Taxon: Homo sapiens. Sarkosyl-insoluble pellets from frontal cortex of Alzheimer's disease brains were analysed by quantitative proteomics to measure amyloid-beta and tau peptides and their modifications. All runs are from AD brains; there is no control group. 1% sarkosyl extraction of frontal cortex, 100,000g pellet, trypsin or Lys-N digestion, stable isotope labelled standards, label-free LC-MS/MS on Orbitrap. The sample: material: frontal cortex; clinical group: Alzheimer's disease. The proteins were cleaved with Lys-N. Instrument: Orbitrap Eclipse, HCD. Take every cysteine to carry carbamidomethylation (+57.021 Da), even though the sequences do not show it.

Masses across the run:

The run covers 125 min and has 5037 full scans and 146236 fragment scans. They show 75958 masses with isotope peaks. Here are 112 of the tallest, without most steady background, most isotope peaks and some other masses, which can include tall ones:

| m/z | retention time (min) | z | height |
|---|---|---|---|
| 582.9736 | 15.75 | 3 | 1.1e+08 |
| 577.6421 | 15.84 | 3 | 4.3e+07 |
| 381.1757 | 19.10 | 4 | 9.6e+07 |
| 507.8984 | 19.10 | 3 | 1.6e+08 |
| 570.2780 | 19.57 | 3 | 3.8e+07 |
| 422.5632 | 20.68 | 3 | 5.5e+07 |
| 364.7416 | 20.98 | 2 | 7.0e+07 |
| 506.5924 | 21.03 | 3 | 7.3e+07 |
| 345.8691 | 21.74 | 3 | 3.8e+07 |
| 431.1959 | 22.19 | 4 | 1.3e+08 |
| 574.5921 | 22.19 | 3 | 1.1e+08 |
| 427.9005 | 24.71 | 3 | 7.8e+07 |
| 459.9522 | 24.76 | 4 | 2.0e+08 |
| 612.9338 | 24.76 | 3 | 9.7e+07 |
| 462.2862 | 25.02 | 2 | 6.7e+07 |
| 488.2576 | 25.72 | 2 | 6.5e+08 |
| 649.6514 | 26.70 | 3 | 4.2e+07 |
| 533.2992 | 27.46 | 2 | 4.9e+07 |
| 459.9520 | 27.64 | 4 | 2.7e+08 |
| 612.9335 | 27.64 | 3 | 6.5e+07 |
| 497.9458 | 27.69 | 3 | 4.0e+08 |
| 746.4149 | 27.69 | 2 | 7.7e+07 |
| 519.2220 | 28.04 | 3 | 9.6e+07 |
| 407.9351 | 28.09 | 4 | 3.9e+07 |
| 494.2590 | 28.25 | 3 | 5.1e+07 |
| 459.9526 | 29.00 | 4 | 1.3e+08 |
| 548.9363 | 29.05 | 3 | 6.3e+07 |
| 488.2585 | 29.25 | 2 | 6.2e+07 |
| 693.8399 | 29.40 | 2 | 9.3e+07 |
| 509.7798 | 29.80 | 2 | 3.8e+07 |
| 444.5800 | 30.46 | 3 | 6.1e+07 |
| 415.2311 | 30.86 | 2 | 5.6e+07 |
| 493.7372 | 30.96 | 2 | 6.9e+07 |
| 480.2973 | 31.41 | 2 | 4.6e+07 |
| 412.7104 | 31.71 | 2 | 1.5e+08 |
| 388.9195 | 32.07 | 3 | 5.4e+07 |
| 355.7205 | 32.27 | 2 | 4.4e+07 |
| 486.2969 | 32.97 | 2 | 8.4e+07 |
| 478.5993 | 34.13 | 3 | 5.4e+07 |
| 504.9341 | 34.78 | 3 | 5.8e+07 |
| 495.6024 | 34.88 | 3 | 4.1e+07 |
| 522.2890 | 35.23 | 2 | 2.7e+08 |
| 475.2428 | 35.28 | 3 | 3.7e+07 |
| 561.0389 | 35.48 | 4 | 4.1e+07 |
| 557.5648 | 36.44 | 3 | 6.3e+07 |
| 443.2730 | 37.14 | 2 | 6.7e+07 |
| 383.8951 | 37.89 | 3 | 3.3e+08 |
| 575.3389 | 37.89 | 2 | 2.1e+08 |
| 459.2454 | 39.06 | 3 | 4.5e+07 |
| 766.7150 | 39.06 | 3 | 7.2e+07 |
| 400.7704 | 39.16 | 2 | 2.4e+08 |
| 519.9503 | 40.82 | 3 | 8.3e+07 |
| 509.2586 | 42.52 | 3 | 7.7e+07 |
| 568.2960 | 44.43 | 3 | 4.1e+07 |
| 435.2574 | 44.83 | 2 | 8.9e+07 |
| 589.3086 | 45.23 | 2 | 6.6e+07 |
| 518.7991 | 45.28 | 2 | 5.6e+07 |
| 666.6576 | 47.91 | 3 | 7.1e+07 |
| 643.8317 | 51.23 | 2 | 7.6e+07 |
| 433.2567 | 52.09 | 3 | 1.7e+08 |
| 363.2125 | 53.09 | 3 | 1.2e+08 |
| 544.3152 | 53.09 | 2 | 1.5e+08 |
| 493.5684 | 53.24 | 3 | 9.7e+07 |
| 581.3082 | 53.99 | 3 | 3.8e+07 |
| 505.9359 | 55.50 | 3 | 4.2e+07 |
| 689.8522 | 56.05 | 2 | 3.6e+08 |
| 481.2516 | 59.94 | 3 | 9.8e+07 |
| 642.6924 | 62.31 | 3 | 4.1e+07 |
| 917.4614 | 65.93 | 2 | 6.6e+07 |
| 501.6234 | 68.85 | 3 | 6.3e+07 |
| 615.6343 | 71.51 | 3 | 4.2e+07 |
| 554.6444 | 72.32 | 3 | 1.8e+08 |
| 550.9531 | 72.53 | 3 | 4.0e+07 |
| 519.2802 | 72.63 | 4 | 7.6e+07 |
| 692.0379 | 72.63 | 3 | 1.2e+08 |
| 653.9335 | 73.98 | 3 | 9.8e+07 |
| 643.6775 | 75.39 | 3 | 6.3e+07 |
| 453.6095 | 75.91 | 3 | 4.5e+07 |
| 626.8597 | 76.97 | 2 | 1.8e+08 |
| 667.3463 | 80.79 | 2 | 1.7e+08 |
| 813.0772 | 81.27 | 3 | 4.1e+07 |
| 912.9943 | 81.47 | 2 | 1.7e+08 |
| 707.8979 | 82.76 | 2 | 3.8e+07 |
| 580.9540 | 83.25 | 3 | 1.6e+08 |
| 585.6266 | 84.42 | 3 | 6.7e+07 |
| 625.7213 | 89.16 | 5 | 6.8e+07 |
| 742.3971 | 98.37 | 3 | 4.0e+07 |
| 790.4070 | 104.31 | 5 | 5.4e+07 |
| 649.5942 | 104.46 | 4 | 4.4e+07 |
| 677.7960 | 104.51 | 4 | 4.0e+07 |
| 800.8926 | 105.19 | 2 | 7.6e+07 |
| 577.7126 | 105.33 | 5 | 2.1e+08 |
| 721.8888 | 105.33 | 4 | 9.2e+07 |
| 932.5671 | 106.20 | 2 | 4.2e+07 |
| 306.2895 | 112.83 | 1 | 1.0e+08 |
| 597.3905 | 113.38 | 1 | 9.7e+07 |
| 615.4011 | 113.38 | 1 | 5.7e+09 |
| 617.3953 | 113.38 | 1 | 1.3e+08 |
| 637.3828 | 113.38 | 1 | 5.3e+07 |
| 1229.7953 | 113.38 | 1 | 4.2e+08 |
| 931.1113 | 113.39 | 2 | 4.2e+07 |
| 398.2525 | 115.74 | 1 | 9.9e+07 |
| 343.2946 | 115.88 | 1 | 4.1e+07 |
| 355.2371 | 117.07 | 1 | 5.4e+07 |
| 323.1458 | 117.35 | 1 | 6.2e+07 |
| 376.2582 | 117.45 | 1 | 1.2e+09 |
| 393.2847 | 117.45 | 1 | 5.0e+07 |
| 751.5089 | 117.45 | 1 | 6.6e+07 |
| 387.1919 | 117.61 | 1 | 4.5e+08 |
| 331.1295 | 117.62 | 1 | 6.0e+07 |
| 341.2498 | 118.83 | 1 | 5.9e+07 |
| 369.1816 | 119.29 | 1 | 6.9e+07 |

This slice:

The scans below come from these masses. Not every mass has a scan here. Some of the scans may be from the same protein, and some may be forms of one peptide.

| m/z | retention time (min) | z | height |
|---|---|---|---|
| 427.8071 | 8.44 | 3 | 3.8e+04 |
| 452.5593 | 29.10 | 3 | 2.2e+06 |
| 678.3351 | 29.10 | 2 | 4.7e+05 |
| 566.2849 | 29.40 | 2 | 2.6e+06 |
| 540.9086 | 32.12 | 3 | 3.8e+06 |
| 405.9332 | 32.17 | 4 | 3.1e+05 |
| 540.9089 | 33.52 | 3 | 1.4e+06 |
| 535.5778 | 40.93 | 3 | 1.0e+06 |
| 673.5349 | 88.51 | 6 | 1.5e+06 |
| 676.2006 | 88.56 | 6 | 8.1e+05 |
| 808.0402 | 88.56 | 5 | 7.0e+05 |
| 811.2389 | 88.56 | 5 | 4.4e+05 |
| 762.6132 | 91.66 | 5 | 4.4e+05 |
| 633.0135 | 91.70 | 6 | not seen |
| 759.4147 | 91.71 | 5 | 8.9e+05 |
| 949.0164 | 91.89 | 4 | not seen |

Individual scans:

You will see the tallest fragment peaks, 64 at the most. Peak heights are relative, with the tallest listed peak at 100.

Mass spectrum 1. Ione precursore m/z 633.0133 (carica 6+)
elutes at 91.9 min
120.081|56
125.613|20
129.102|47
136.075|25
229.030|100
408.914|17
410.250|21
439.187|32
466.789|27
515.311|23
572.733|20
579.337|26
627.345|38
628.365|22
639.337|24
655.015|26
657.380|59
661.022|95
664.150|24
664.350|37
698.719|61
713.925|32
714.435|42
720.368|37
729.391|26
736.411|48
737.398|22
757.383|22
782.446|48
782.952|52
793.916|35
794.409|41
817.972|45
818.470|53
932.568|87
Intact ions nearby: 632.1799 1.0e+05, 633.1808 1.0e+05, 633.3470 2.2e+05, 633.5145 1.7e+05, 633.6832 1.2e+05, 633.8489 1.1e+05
Candidate: KLIQHAQIPPEDSEIITNMAHLGVPIVTDSTLRR [fairly confident]
From: Syntaxin-binding protein 1 (STXBP1, P61764)
Ions assigned: y10²⁺ (579.337); y12²⁺ (657.380); y13²⁺ (713.925); y14²⁺ (782.446); y15²⁺ (817.972); y17³⁺ (627.345); y18³⁺ (661.022); y19³⁺ (698.719); y20³⁺ (736.411); b7²⁺ (410.250); b8 (932.568); b8²⁺ (466.789); b9²⁺ (515.311); b11²⁺ (628.365); b13²⁺ (729.391); b14²⁺ (793.916); b19³⁺ (720.368); y14²⁺ 13C (782.952); y15²⁺ 13C (818.470)

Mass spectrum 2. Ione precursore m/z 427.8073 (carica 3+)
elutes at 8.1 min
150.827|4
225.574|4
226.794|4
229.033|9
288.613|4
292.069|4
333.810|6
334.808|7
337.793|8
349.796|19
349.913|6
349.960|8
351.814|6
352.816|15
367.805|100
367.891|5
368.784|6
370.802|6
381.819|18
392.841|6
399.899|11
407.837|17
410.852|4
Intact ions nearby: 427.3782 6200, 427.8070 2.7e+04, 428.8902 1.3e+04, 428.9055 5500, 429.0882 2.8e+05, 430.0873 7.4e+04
Candidate: unassigned

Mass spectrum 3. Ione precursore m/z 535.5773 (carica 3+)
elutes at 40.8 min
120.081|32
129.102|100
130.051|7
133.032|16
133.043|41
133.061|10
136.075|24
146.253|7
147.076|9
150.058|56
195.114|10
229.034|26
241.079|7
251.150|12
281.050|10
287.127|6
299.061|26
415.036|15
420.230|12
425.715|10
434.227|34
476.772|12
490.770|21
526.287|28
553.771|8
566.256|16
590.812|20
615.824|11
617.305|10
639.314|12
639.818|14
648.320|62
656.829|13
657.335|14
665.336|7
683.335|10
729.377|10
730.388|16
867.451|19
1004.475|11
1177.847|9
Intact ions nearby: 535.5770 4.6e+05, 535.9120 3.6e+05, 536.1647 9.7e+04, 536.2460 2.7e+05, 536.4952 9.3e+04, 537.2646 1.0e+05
Candidate: KYSTHLHLAEDCM [confident]
From: Syntaxin-binding protein 1 (STXBP1, P61764)
Ions assigned: y1 (150.058); b5 (617.305); b6 (730.388); b7 (867.451); b7²⁺ (434.227); b8²⁺ (490.770); b9²⁺ (526.287); b10²⁺ (590.812); b11²⁺ (648.320); b7-NH3²⁺ (425.715); b11-H2O²⁺ (639.314); int(HL) (251.150); imm(C(cam)) (133.043); imm(Y) (136.075); b11-H2O²⁺ 13C (639.818)

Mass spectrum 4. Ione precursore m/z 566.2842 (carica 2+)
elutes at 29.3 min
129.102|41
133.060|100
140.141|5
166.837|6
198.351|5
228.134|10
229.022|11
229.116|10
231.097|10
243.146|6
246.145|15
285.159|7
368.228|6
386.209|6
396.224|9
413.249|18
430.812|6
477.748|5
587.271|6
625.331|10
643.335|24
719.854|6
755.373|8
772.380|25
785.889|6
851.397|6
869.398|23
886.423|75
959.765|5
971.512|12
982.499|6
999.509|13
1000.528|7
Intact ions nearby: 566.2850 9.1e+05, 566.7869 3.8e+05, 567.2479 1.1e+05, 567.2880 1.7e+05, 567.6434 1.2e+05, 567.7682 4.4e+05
Candidate: KNGITEENLN [confident]
From: Syntaxin-binding protein 1 (STXBP1, P61764)
Ions assigned: y1 (133.060); y2 (246.145); b2 (243.146); b4 (413.249); b6 (643.335); b7 (772.380); b8 (886.423); b9 (999.509); y2-H2O (228.134); y2-NH3 (229.116); b4-NH3 (396.224); b6-H2O (625.331); b8-NH3 (869.398); a9 (971.512); int(TE) (231.097)

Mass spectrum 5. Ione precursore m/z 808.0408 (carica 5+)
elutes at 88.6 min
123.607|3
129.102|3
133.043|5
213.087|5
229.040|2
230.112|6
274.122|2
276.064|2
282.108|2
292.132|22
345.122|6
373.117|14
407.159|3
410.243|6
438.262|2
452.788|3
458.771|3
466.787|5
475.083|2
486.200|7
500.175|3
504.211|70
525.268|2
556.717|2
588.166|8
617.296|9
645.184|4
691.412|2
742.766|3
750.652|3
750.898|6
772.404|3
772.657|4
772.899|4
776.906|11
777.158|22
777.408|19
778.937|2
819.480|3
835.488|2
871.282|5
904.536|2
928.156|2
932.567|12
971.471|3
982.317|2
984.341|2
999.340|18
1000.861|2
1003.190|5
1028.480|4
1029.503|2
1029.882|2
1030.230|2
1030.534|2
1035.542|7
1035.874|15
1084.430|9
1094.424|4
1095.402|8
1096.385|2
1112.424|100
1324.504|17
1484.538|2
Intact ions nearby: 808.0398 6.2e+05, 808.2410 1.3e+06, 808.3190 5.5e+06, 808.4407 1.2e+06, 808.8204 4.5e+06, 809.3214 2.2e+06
Against scan 1, the neutral mass is about 243.13 Da heavier. The peaks in common include that scan's b7²⁺, b8 and b8²⁺. Moved by the same mass, divided by the ion's charge: that scan's y13²⁺ to 835.488 (y15²⁺ here).
Candidate: KLIQHAQIPPEDSEIITNMAHLGVPIVTDSTLRRRS [tentative]
From: Syntaxin-binding protein 1 (STXBP1, P61764), if the peptide is right
Ions assigned: y7²⁺ (438.262); y15²⁺ (835.488); y27³⁺ (1003.190); y28³⁺ (1035.542); b7 (819.480); b7²⁺ (410.243); b8 (932.567); b8²⁺ (466.787); y28³⁺ 13C (1035.874)

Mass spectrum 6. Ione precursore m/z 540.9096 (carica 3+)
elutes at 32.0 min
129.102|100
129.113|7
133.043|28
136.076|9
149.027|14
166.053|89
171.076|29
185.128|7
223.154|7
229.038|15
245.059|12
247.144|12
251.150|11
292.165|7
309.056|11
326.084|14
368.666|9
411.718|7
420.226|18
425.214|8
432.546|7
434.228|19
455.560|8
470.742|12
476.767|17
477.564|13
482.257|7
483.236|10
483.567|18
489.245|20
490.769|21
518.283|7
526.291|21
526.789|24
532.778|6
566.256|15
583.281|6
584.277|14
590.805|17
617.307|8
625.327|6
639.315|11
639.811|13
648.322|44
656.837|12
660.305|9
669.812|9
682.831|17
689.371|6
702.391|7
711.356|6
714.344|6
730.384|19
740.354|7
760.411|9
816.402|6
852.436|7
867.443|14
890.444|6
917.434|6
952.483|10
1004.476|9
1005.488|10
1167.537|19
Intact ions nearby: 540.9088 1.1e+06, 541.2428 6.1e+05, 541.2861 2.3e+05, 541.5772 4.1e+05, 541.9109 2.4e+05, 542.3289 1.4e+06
Relative to scan 3, the neutral mass is about 16.00 Da heavier. Shared peaks include scan 3's b5, b6, b7, b7²⁺, b8²⁺, b9²⁺, b10²⁺ and b11²⁺. Shifted by that mass: that scan's y1 to 166.053.
Candidate: KYSTHLHLAEDCM(ox) [confident]
From: Syntaxin-binding protein 1 (STXBP1, P61764)
Ions assigned: y1 (166.053); y2 (326.084); b2 (292.165); b5 (617.307); b6 (730.384); b7 (867.443); b7²⁺ (434.228); b8²⁺ (490.769); b9²⁺ (526.291); b10²⁺ (590.805); b11²⁺ (648.322); b7-H2O²⁺ (425.214); b8-NH3²⁺ (482.257); b11-H2O²⁺ (639.315); b11-NH3²⁺ (639.811); a6 (702.391); imm(C(cam)) (133.043); imm(Y) (136.076); b9²⁺ 13C (526.789)

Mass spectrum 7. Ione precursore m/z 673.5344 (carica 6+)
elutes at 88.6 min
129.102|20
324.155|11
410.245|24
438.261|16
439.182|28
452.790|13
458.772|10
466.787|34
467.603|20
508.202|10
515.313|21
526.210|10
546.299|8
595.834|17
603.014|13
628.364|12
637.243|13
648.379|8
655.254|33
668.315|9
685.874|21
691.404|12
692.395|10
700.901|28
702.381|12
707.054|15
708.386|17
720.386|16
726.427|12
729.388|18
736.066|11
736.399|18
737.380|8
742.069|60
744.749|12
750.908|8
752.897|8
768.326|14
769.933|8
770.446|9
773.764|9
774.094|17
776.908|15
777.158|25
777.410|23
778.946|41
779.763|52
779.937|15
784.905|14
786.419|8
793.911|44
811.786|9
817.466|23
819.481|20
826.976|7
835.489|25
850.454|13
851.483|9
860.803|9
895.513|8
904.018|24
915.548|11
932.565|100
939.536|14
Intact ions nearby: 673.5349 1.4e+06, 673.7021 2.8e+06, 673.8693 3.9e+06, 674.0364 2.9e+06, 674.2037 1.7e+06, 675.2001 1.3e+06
Compared with scan 1, the neutral mass is about 243.13 Da heavier. Shared peaks include scan 1's b7²⁺, b8, b8²⁺, b9²⁺, b11²⁺, b13²⁺ and b14²⁺. Shifted by that mass, divided by the ion's charge: that scan's y10²⁺ to 700.901 (y12²⁺ here), y12²⁺ to 778.946 (y14²⁺ here), y13²⁺ to 835.489 (y15²⁺ here), y14²⁺ to 904.018 (y16²⁺ here), y15²⁺ to 939.536 (y17²⁺ here).
Candidate: KLIQHAQIPPEDSEIITNMAHLGVPIVTDSTLRRRS [confident]
From: Syntaxin-binding protein 1 (STXBP1, P61764)
Ions assigned: y7²⁺ (438.261); y9²⁺ (546.299); y10²⁺ (595.834); y12²⁺ (700.901); y12³⁺ (467.603); y14²⁺ (778.946); y15²⁺ (835.489); y16²⁺ (904.018); y16³⁺ (603.014); y17²⁺ (939.536); y19³⁺ (708.386); y20³⁺ (742.069); y21³⁺ (779.763); y22³⁺ (817.466); b7 (819.481); b7²⁺ (410.245); b8 (932.565); b8²⁺ (466.787); b9²⁺ (515.313); b11²⁺ (628.364); b12²⁺ (685.874); b13²⁺ (729.388); b14²⁺ (793.911); b15²⁺ (850.454); y14-H2O²⁺ (769.933); y15-NH3²⁺ (826.976); b8-NH3 (915.548); b14-H2O²⁺ (784.905); int(PPE) (324.155); int(PPED) (439.182); int(PPEDS) (526.210); int(PPEDSE) (655.254)

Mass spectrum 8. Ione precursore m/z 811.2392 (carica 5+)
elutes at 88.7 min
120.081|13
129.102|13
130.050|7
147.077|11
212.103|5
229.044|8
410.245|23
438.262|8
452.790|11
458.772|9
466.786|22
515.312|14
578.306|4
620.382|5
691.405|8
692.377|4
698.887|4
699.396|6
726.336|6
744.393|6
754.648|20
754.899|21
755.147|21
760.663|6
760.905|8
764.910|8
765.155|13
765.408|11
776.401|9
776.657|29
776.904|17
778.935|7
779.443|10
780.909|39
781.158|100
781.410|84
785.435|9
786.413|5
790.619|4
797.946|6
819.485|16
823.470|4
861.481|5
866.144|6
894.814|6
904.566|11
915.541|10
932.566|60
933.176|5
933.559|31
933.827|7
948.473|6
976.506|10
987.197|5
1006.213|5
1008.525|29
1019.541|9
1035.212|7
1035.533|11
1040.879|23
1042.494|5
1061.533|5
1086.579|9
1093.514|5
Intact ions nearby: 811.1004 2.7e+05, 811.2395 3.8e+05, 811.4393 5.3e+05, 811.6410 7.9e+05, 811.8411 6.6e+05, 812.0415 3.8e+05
Relative to scan 7, this peptide measures about 16.00 Da heavier. The peaks in common include that scan's b7, b7²⁺, b8, b8²⁺, b9²⁺ and y7²⁺.
Candidate: KLIQHAQIPPEDSEIITNM(ox)AHLGVPIVTDSTLRRRS [tentative]
From: Syntaxin-binding protein 1 (STXBP1, P61764), if the peptide is right
Ions assigned: y7²⁺ (438.262); y24³⁺ (894.814); y27³⁺ (1008.525); y28³⁺ (1040.879); b5 (620.382); b7 (819.485); b7²⁺ (410.245); b8 (932.566); b8²⁺ (466.786); b9²⁺ (515.312); b8-NH3 (915.541); a8 (904.566)

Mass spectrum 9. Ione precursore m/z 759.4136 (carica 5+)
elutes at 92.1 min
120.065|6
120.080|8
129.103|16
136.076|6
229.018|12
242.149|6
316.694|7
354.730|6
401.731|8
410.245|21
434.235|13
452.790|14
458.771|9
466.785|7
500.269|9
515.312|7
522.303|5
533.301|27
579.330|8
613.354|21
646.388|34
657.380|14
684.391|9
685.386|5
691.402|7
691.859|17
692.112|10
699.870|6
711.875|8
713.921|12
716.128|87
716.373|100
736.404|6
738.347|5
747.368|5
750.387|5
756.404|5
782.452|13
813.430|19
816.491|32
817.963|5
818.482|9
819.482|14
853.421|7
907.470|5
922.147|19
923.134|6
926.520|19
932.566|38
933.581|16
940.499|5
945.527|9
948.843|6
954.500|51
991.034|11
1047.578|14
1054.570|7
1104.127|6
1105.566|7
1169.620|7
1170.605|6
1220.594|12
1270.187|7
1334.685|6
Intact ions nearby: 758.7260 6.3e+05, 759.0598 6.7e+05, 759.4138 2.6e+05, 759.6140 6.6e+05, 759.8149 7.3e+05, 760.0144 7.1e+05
Same neutral mass as scan 1, at another charge and at about the same time. Recurring here: that scan's b8²⁺, b9²⁺, y10²⁺, y12²⁺, y13²⁺, y14²⁺, y15²⁺ and y20³⁺.
Candidate: KLIQHAQIPPEDSEIITNMAHLGVPIVTDSTLRR [fairly confident]
From: Syntaxin-binding protein 1 (STXBP1, P61764)
Ions assigned: y5²⁺ (316.694); y10²⁺ (579.330); y12²⁺ (657.380); y13²⁺ (713.921); y14²⁺ (782.452); y15²⁺ (817.963); y17²⁺ (940.499); y18²⁺ (991.034); y19²⁺ (1047.578); y20²⁺ (1104.127); y20³⁺ (736.404); y25³⁺ (922.147); y26³⁺ (954.500); b7 (819.482); b7²⁺ (410.245); b8 (932.566); b8²⁺ (466.785); b9²⁺ (515.312); b29³⁺ (1054.570); y9-NH3²⁺ (522.303); b7-NH3²⁺ (401.731)

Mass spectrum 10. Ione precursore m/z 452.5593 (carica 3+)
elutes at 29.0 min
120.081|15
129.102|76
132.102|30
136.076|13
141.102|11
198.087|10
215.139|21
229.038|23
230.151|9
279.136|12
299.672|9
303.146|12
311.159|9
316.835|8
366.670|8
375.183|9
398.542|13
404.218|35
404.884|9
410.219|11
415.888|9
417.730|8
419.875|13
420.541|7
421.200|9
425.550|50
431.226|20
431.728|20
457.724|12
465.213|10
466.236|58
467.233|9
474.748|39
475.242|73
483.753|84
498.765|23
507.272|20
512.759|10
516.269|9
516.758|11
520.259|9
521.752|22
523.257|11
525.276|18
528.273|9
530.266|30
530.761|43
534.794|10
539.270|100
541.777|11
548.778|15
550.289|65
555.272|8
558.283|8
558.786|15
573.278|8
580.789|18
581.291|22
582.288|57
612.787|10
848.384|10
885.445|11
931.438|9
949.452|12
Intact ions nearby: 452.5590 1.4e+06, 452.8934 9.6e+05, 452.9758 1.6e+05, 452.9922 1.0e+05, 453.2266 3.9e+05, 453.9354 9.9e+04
Candidate: KTTM(ox)RDLSQM(ox)L [fairly confident]
From: Syntaxin-binding protein 1 (STXBP1, P61764)
Ions assigned: y1 (132.102); y2 (279.136); b2 (230.151); b6²⁺ (375.183); b7²⁺ (431.728); b8²⁺ (475.242); b9²⁺ (539.270); b10²⁺ (612.787); y2-CH4SO (215.139); b6-NH3²⁺ (366.670); b8-H2O²⁺ (466.236); b9-H2O²⁺ (530.266); b9-NH3²⁺ (530.761); prec-CH4SO³⁺ (431.226)

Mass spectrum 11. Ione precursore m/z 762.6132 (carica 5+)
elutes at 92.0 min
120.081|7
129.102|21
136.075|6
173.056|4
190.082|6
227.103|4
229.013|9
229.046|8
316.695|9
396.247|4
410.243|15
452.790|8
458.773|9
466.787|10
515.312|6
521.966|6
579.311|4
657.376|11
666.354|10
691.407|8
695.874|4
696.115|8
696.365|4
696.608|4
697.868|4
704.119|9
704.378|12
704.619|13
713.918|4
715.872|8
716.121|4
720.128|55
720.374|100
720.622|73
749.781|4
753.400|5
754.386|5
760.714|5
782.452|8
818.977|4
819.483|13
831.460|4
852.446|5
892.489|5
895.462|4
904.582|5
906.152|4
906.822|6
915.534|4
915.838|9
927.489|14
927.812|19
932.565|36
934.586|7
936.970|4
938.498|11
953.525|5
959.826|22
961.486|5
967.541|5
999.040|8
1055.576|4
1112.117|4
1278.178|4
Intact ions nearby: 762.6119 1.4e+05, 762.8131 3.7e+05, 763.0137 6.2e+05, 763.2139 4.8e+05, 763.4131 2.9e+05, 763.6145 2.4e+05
Against scan 1, this peptide measures about 15.99 Da heavier. Shared peaks include that scan's b7²⁺, b8, b8²⁺, b9²⁺, y12²⁺, y13²⁺ and y14²⁺. Moved by the same mass, divided by the ion's charge: scan 1's y18³⁺ to 666.354.
Candidate: KLIQHAQIPPEDSEIITNM(ox)AHLGVPIVTDSTLRR [fairly confident]
From: Syntaxin-binding protein 1 (STXBP1, P61764)
Ions assigned: y5²⁺ (316.695); y12²⁺ (657.376); y13²⁺ (713.918); y14²⁺ (782.452); y14³⁺ (521.966); y18²⁺ (999.040); y18³⁺ (666.354); y19²⁺ (1055.576); y20²⁺ (1112.117); y25³⁺ (927.489); y26³⁺ (959.826); b7 (819.483); b7²⁺ (410.243); b8 (932.565); b8²⁺ (466.787); b9²⁺ (515.312); b8-NH3 (915.534); b13-H2O²⁺ (720.374); int(PE) (227.103)

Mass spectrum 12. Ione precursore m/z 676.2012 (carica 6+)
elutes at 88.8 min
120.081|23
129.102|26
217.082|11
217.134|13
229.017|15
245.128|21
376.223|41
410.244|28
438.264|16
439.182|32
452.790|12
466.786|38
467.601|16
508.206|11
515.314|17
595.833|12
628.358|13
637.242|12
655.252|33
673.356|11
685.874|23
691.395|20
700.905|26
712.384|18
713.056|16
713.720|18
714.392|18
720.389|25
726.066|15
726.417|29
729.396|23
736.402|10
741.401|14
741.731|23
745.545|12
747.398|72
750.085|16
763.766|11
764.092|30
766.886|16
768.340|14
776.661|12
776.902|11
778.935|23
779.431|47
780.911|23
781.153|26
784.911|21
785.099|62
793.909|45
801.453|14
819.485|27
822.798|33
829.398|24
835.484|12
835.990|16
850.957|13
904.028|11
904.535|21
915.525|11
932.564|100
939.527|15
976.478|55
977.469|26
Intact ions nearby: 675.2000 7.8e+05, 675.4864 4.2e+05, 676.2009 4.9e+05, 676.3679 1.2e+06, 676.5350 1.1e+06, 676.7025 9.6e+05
Compared with scan 7, this peptide measures about 16.00 Da heavier. Shared peaks include scan 7's y7²⁺, y10²⁺, y12²⁺, y12³⁺, y14²⁺, y15²⁺, y16²⁺ and y17²⁺. Moved by the same mass, divided by the ion's charge: scan 7's y19³⁺ to 713.720, y20³⁺ to 747.398, y21³⁺ to 785.099, y22³⁺ to 822.798.
Candidate: KLIQHAQIPPEDSEIITNM(ox)AHLGVPIVTDSTLRRRS [confident]
From: Syntaxin-binding protein 1 (STXBP1, P61764)
Ions assigned: y7²⁺ (438.264); y10²⁺ (595.833); y12²⁺ (700.905); y12³⁺ (467.601); y14²⁺ (778.935); y15²⁺ (835.484); y16²⁺ (904.028); y17²⁺ (939.527); y19³⁺ (713.720); y20³⁺ (747.398); y21³⁺ (785.099); y22³⁺ (822.798); b7 (819.485); b7²⁺ (410.244); b8 (932.564); b8²⁺ (466.786); b9²⁺ (515.314); b10³⁺ (376.223); b11²⁺ (628.358); b12²⁺ (685.874); b13²⁺ (729.396); b14²⁺ (793.909); y2-NH3 (245.128); b8-NH3 (915.525); b13-H2O²⁺ (720.389); b14-H2O²⁺ (784.911); prec-NH3⁶⁺ (673.356); int(SE) (217.082); int(PPED) (439.182); int(PPEDSE) (655.252); y15²⁺ 13C (835.990); y16²⁺ 13C (904.535)

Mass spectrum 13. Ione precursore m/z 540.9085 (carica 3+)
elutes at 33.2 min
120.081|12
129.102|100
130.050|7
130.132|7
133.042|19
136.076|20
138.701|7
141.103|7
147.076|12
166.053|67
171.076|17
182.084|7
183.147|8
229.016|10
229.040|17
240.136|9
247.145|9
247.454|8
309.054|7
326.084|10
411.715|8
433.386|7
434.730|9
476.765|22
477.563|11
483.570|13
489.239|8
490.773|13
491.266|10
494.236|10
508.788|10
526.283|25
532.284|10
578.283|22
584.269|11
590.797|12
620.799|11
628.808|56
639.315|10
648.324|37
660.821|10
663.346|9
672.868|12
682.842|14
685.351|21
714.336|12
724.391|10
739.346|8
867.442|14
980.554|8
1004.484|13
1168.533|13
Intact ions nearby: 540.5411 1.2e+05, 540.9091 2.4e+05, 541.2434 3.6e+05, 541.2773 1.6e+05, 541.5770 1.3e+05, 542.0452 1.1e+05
Same precursor as scan 6. Recurring here: that scan's b7, b8²⁺, b9²⁺, b11²⁺, y1 and y2.
Candidate: KYSTHLHLAEDCM(ox) [fairly confident]
From: Syntaxin-binding protein 1 (STXBP1, P61764)
Ions assigned: y1 (166.053); y2 (326.084); b7 (867.442); b8²⁺ (490.773); b9²⁺ (526.283); b11²⁺ (648.324); b11-H2O²⁺ (639.315); imm(C(cam)) (133.042); imm(Y) (136.076)

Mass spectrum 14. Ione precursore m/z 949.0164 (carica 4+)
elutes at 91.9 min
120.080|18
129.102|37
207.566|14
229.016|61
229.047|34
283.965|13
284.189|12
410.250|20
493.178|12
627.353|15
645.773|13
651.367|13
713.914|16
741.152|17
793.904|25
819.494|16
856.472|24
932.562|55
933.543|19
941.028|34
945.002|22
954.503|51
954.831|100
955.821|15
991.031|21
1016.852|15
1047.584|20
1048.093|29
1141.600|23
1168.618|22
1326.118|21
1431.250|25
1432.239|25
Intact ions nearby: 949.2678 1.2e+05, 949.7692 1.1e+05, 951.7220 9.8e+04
Same neutral mass as scan 1, at another charge and at about the same time. The peaks in common include scan 1's b7²⁺, b8, b14²⁺, y13²⁺ and y17³⁺.
Candidate: KLIQHAQIPPEDSEIITNMAHLGVPIVTDSTLRR [tentative]
From: Syntaxin-binding protein 1 (STXBP1, P61764), if the peptide is right
Ions assigned: y13²⁺ (713.914); y17³⁺ (627.353); y18²⁺ (991.031); y19²⁺ (1047.584); y21²⁺ (1168.618); y26²⁺ (1431.250); y26³⁺ (954.503); b7 (819.494); b7²⁺ (410.250); b8 (932.562); b14²⁺ (793.904); y26³⁺ 13C (954.831); y19²⁺ 13C (1048.093)

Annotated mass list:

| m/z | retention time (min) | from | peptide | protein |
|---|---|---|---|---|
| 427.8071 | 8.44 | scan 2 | unknown | - |
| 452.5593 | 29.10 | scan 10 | KTTM(ox)RDLSQM(ox)L | STXBP1 |
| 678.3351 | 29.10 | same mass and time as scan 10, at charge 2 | KTTM(ox)RDLSQM(ox)L | STXBP1 |
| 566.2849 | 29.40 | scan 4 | KNGITEENLN | STXBP1 |
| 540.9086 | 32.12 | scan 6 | KYSTHLHLAEDCM(ox) | STXBP1 |
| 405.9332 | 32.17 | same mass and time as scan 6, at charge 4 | KYSTHLHLAEDCM(ox) | STXBP1 |
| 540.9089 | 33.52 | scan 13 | KYSTHLHLAEDCM(ox) | STXBP1 |
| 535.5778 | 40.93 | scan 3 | KYSTHLHLAEDCM | STXBP1 |
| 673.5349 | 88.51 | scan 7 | KLIQHAQIPPEDSEIITNMAHLGVPIVTDSTLRRRS | STXBP1 |
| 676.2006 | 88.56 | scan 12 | KLIQHAQIPPEDSEIITNM(ox)AHLGVPIVTDSTLRRRS | STXBP1 |
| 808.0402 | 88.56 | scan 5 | KLIQHAQIPPEDSEIITNMAHLGVPIVTDSTLRRRS (uncertain) | STXBP1, if the peptide is right |
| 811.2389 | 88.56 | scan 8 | KLIQHAQIPPEDSEIITNM(ox)AHLGVPIVTDSTLRRRS (uncertain) | STXBP1, if the peptide is right |
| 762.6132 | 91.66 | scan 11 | KLIQHAQIPPEDSEIITNM(ox)AHLGVPIVTDSTLRR | STXBP1 |
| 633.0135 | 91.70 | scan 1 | KLIQHAQIPPEDSEIITNMAHLGVPIVTDSTLRR | STXBP1 |
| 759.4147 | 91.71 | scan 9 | KLIQHAQIPPEDSEIITNMAHLGVPIVTDSTLRR | STXBP1 |
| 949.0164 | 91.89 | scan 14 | KLIQHAQIPPEDSEIITNMAHLGVPIVTDSTLRR (uncertain) | STXBP1, if the peptide is right |

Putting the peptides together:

- Scans 1, 3, 4, 6, 7, 9, 10, 11, 12 and 13: 5 peptides of Syntaxin-binding protein 1 (STXBP1, P61764). These scans cover residues 321-331, 343-355 and 415-460 of its 594 residues. Scans 5, 8 and 14 may belong here too.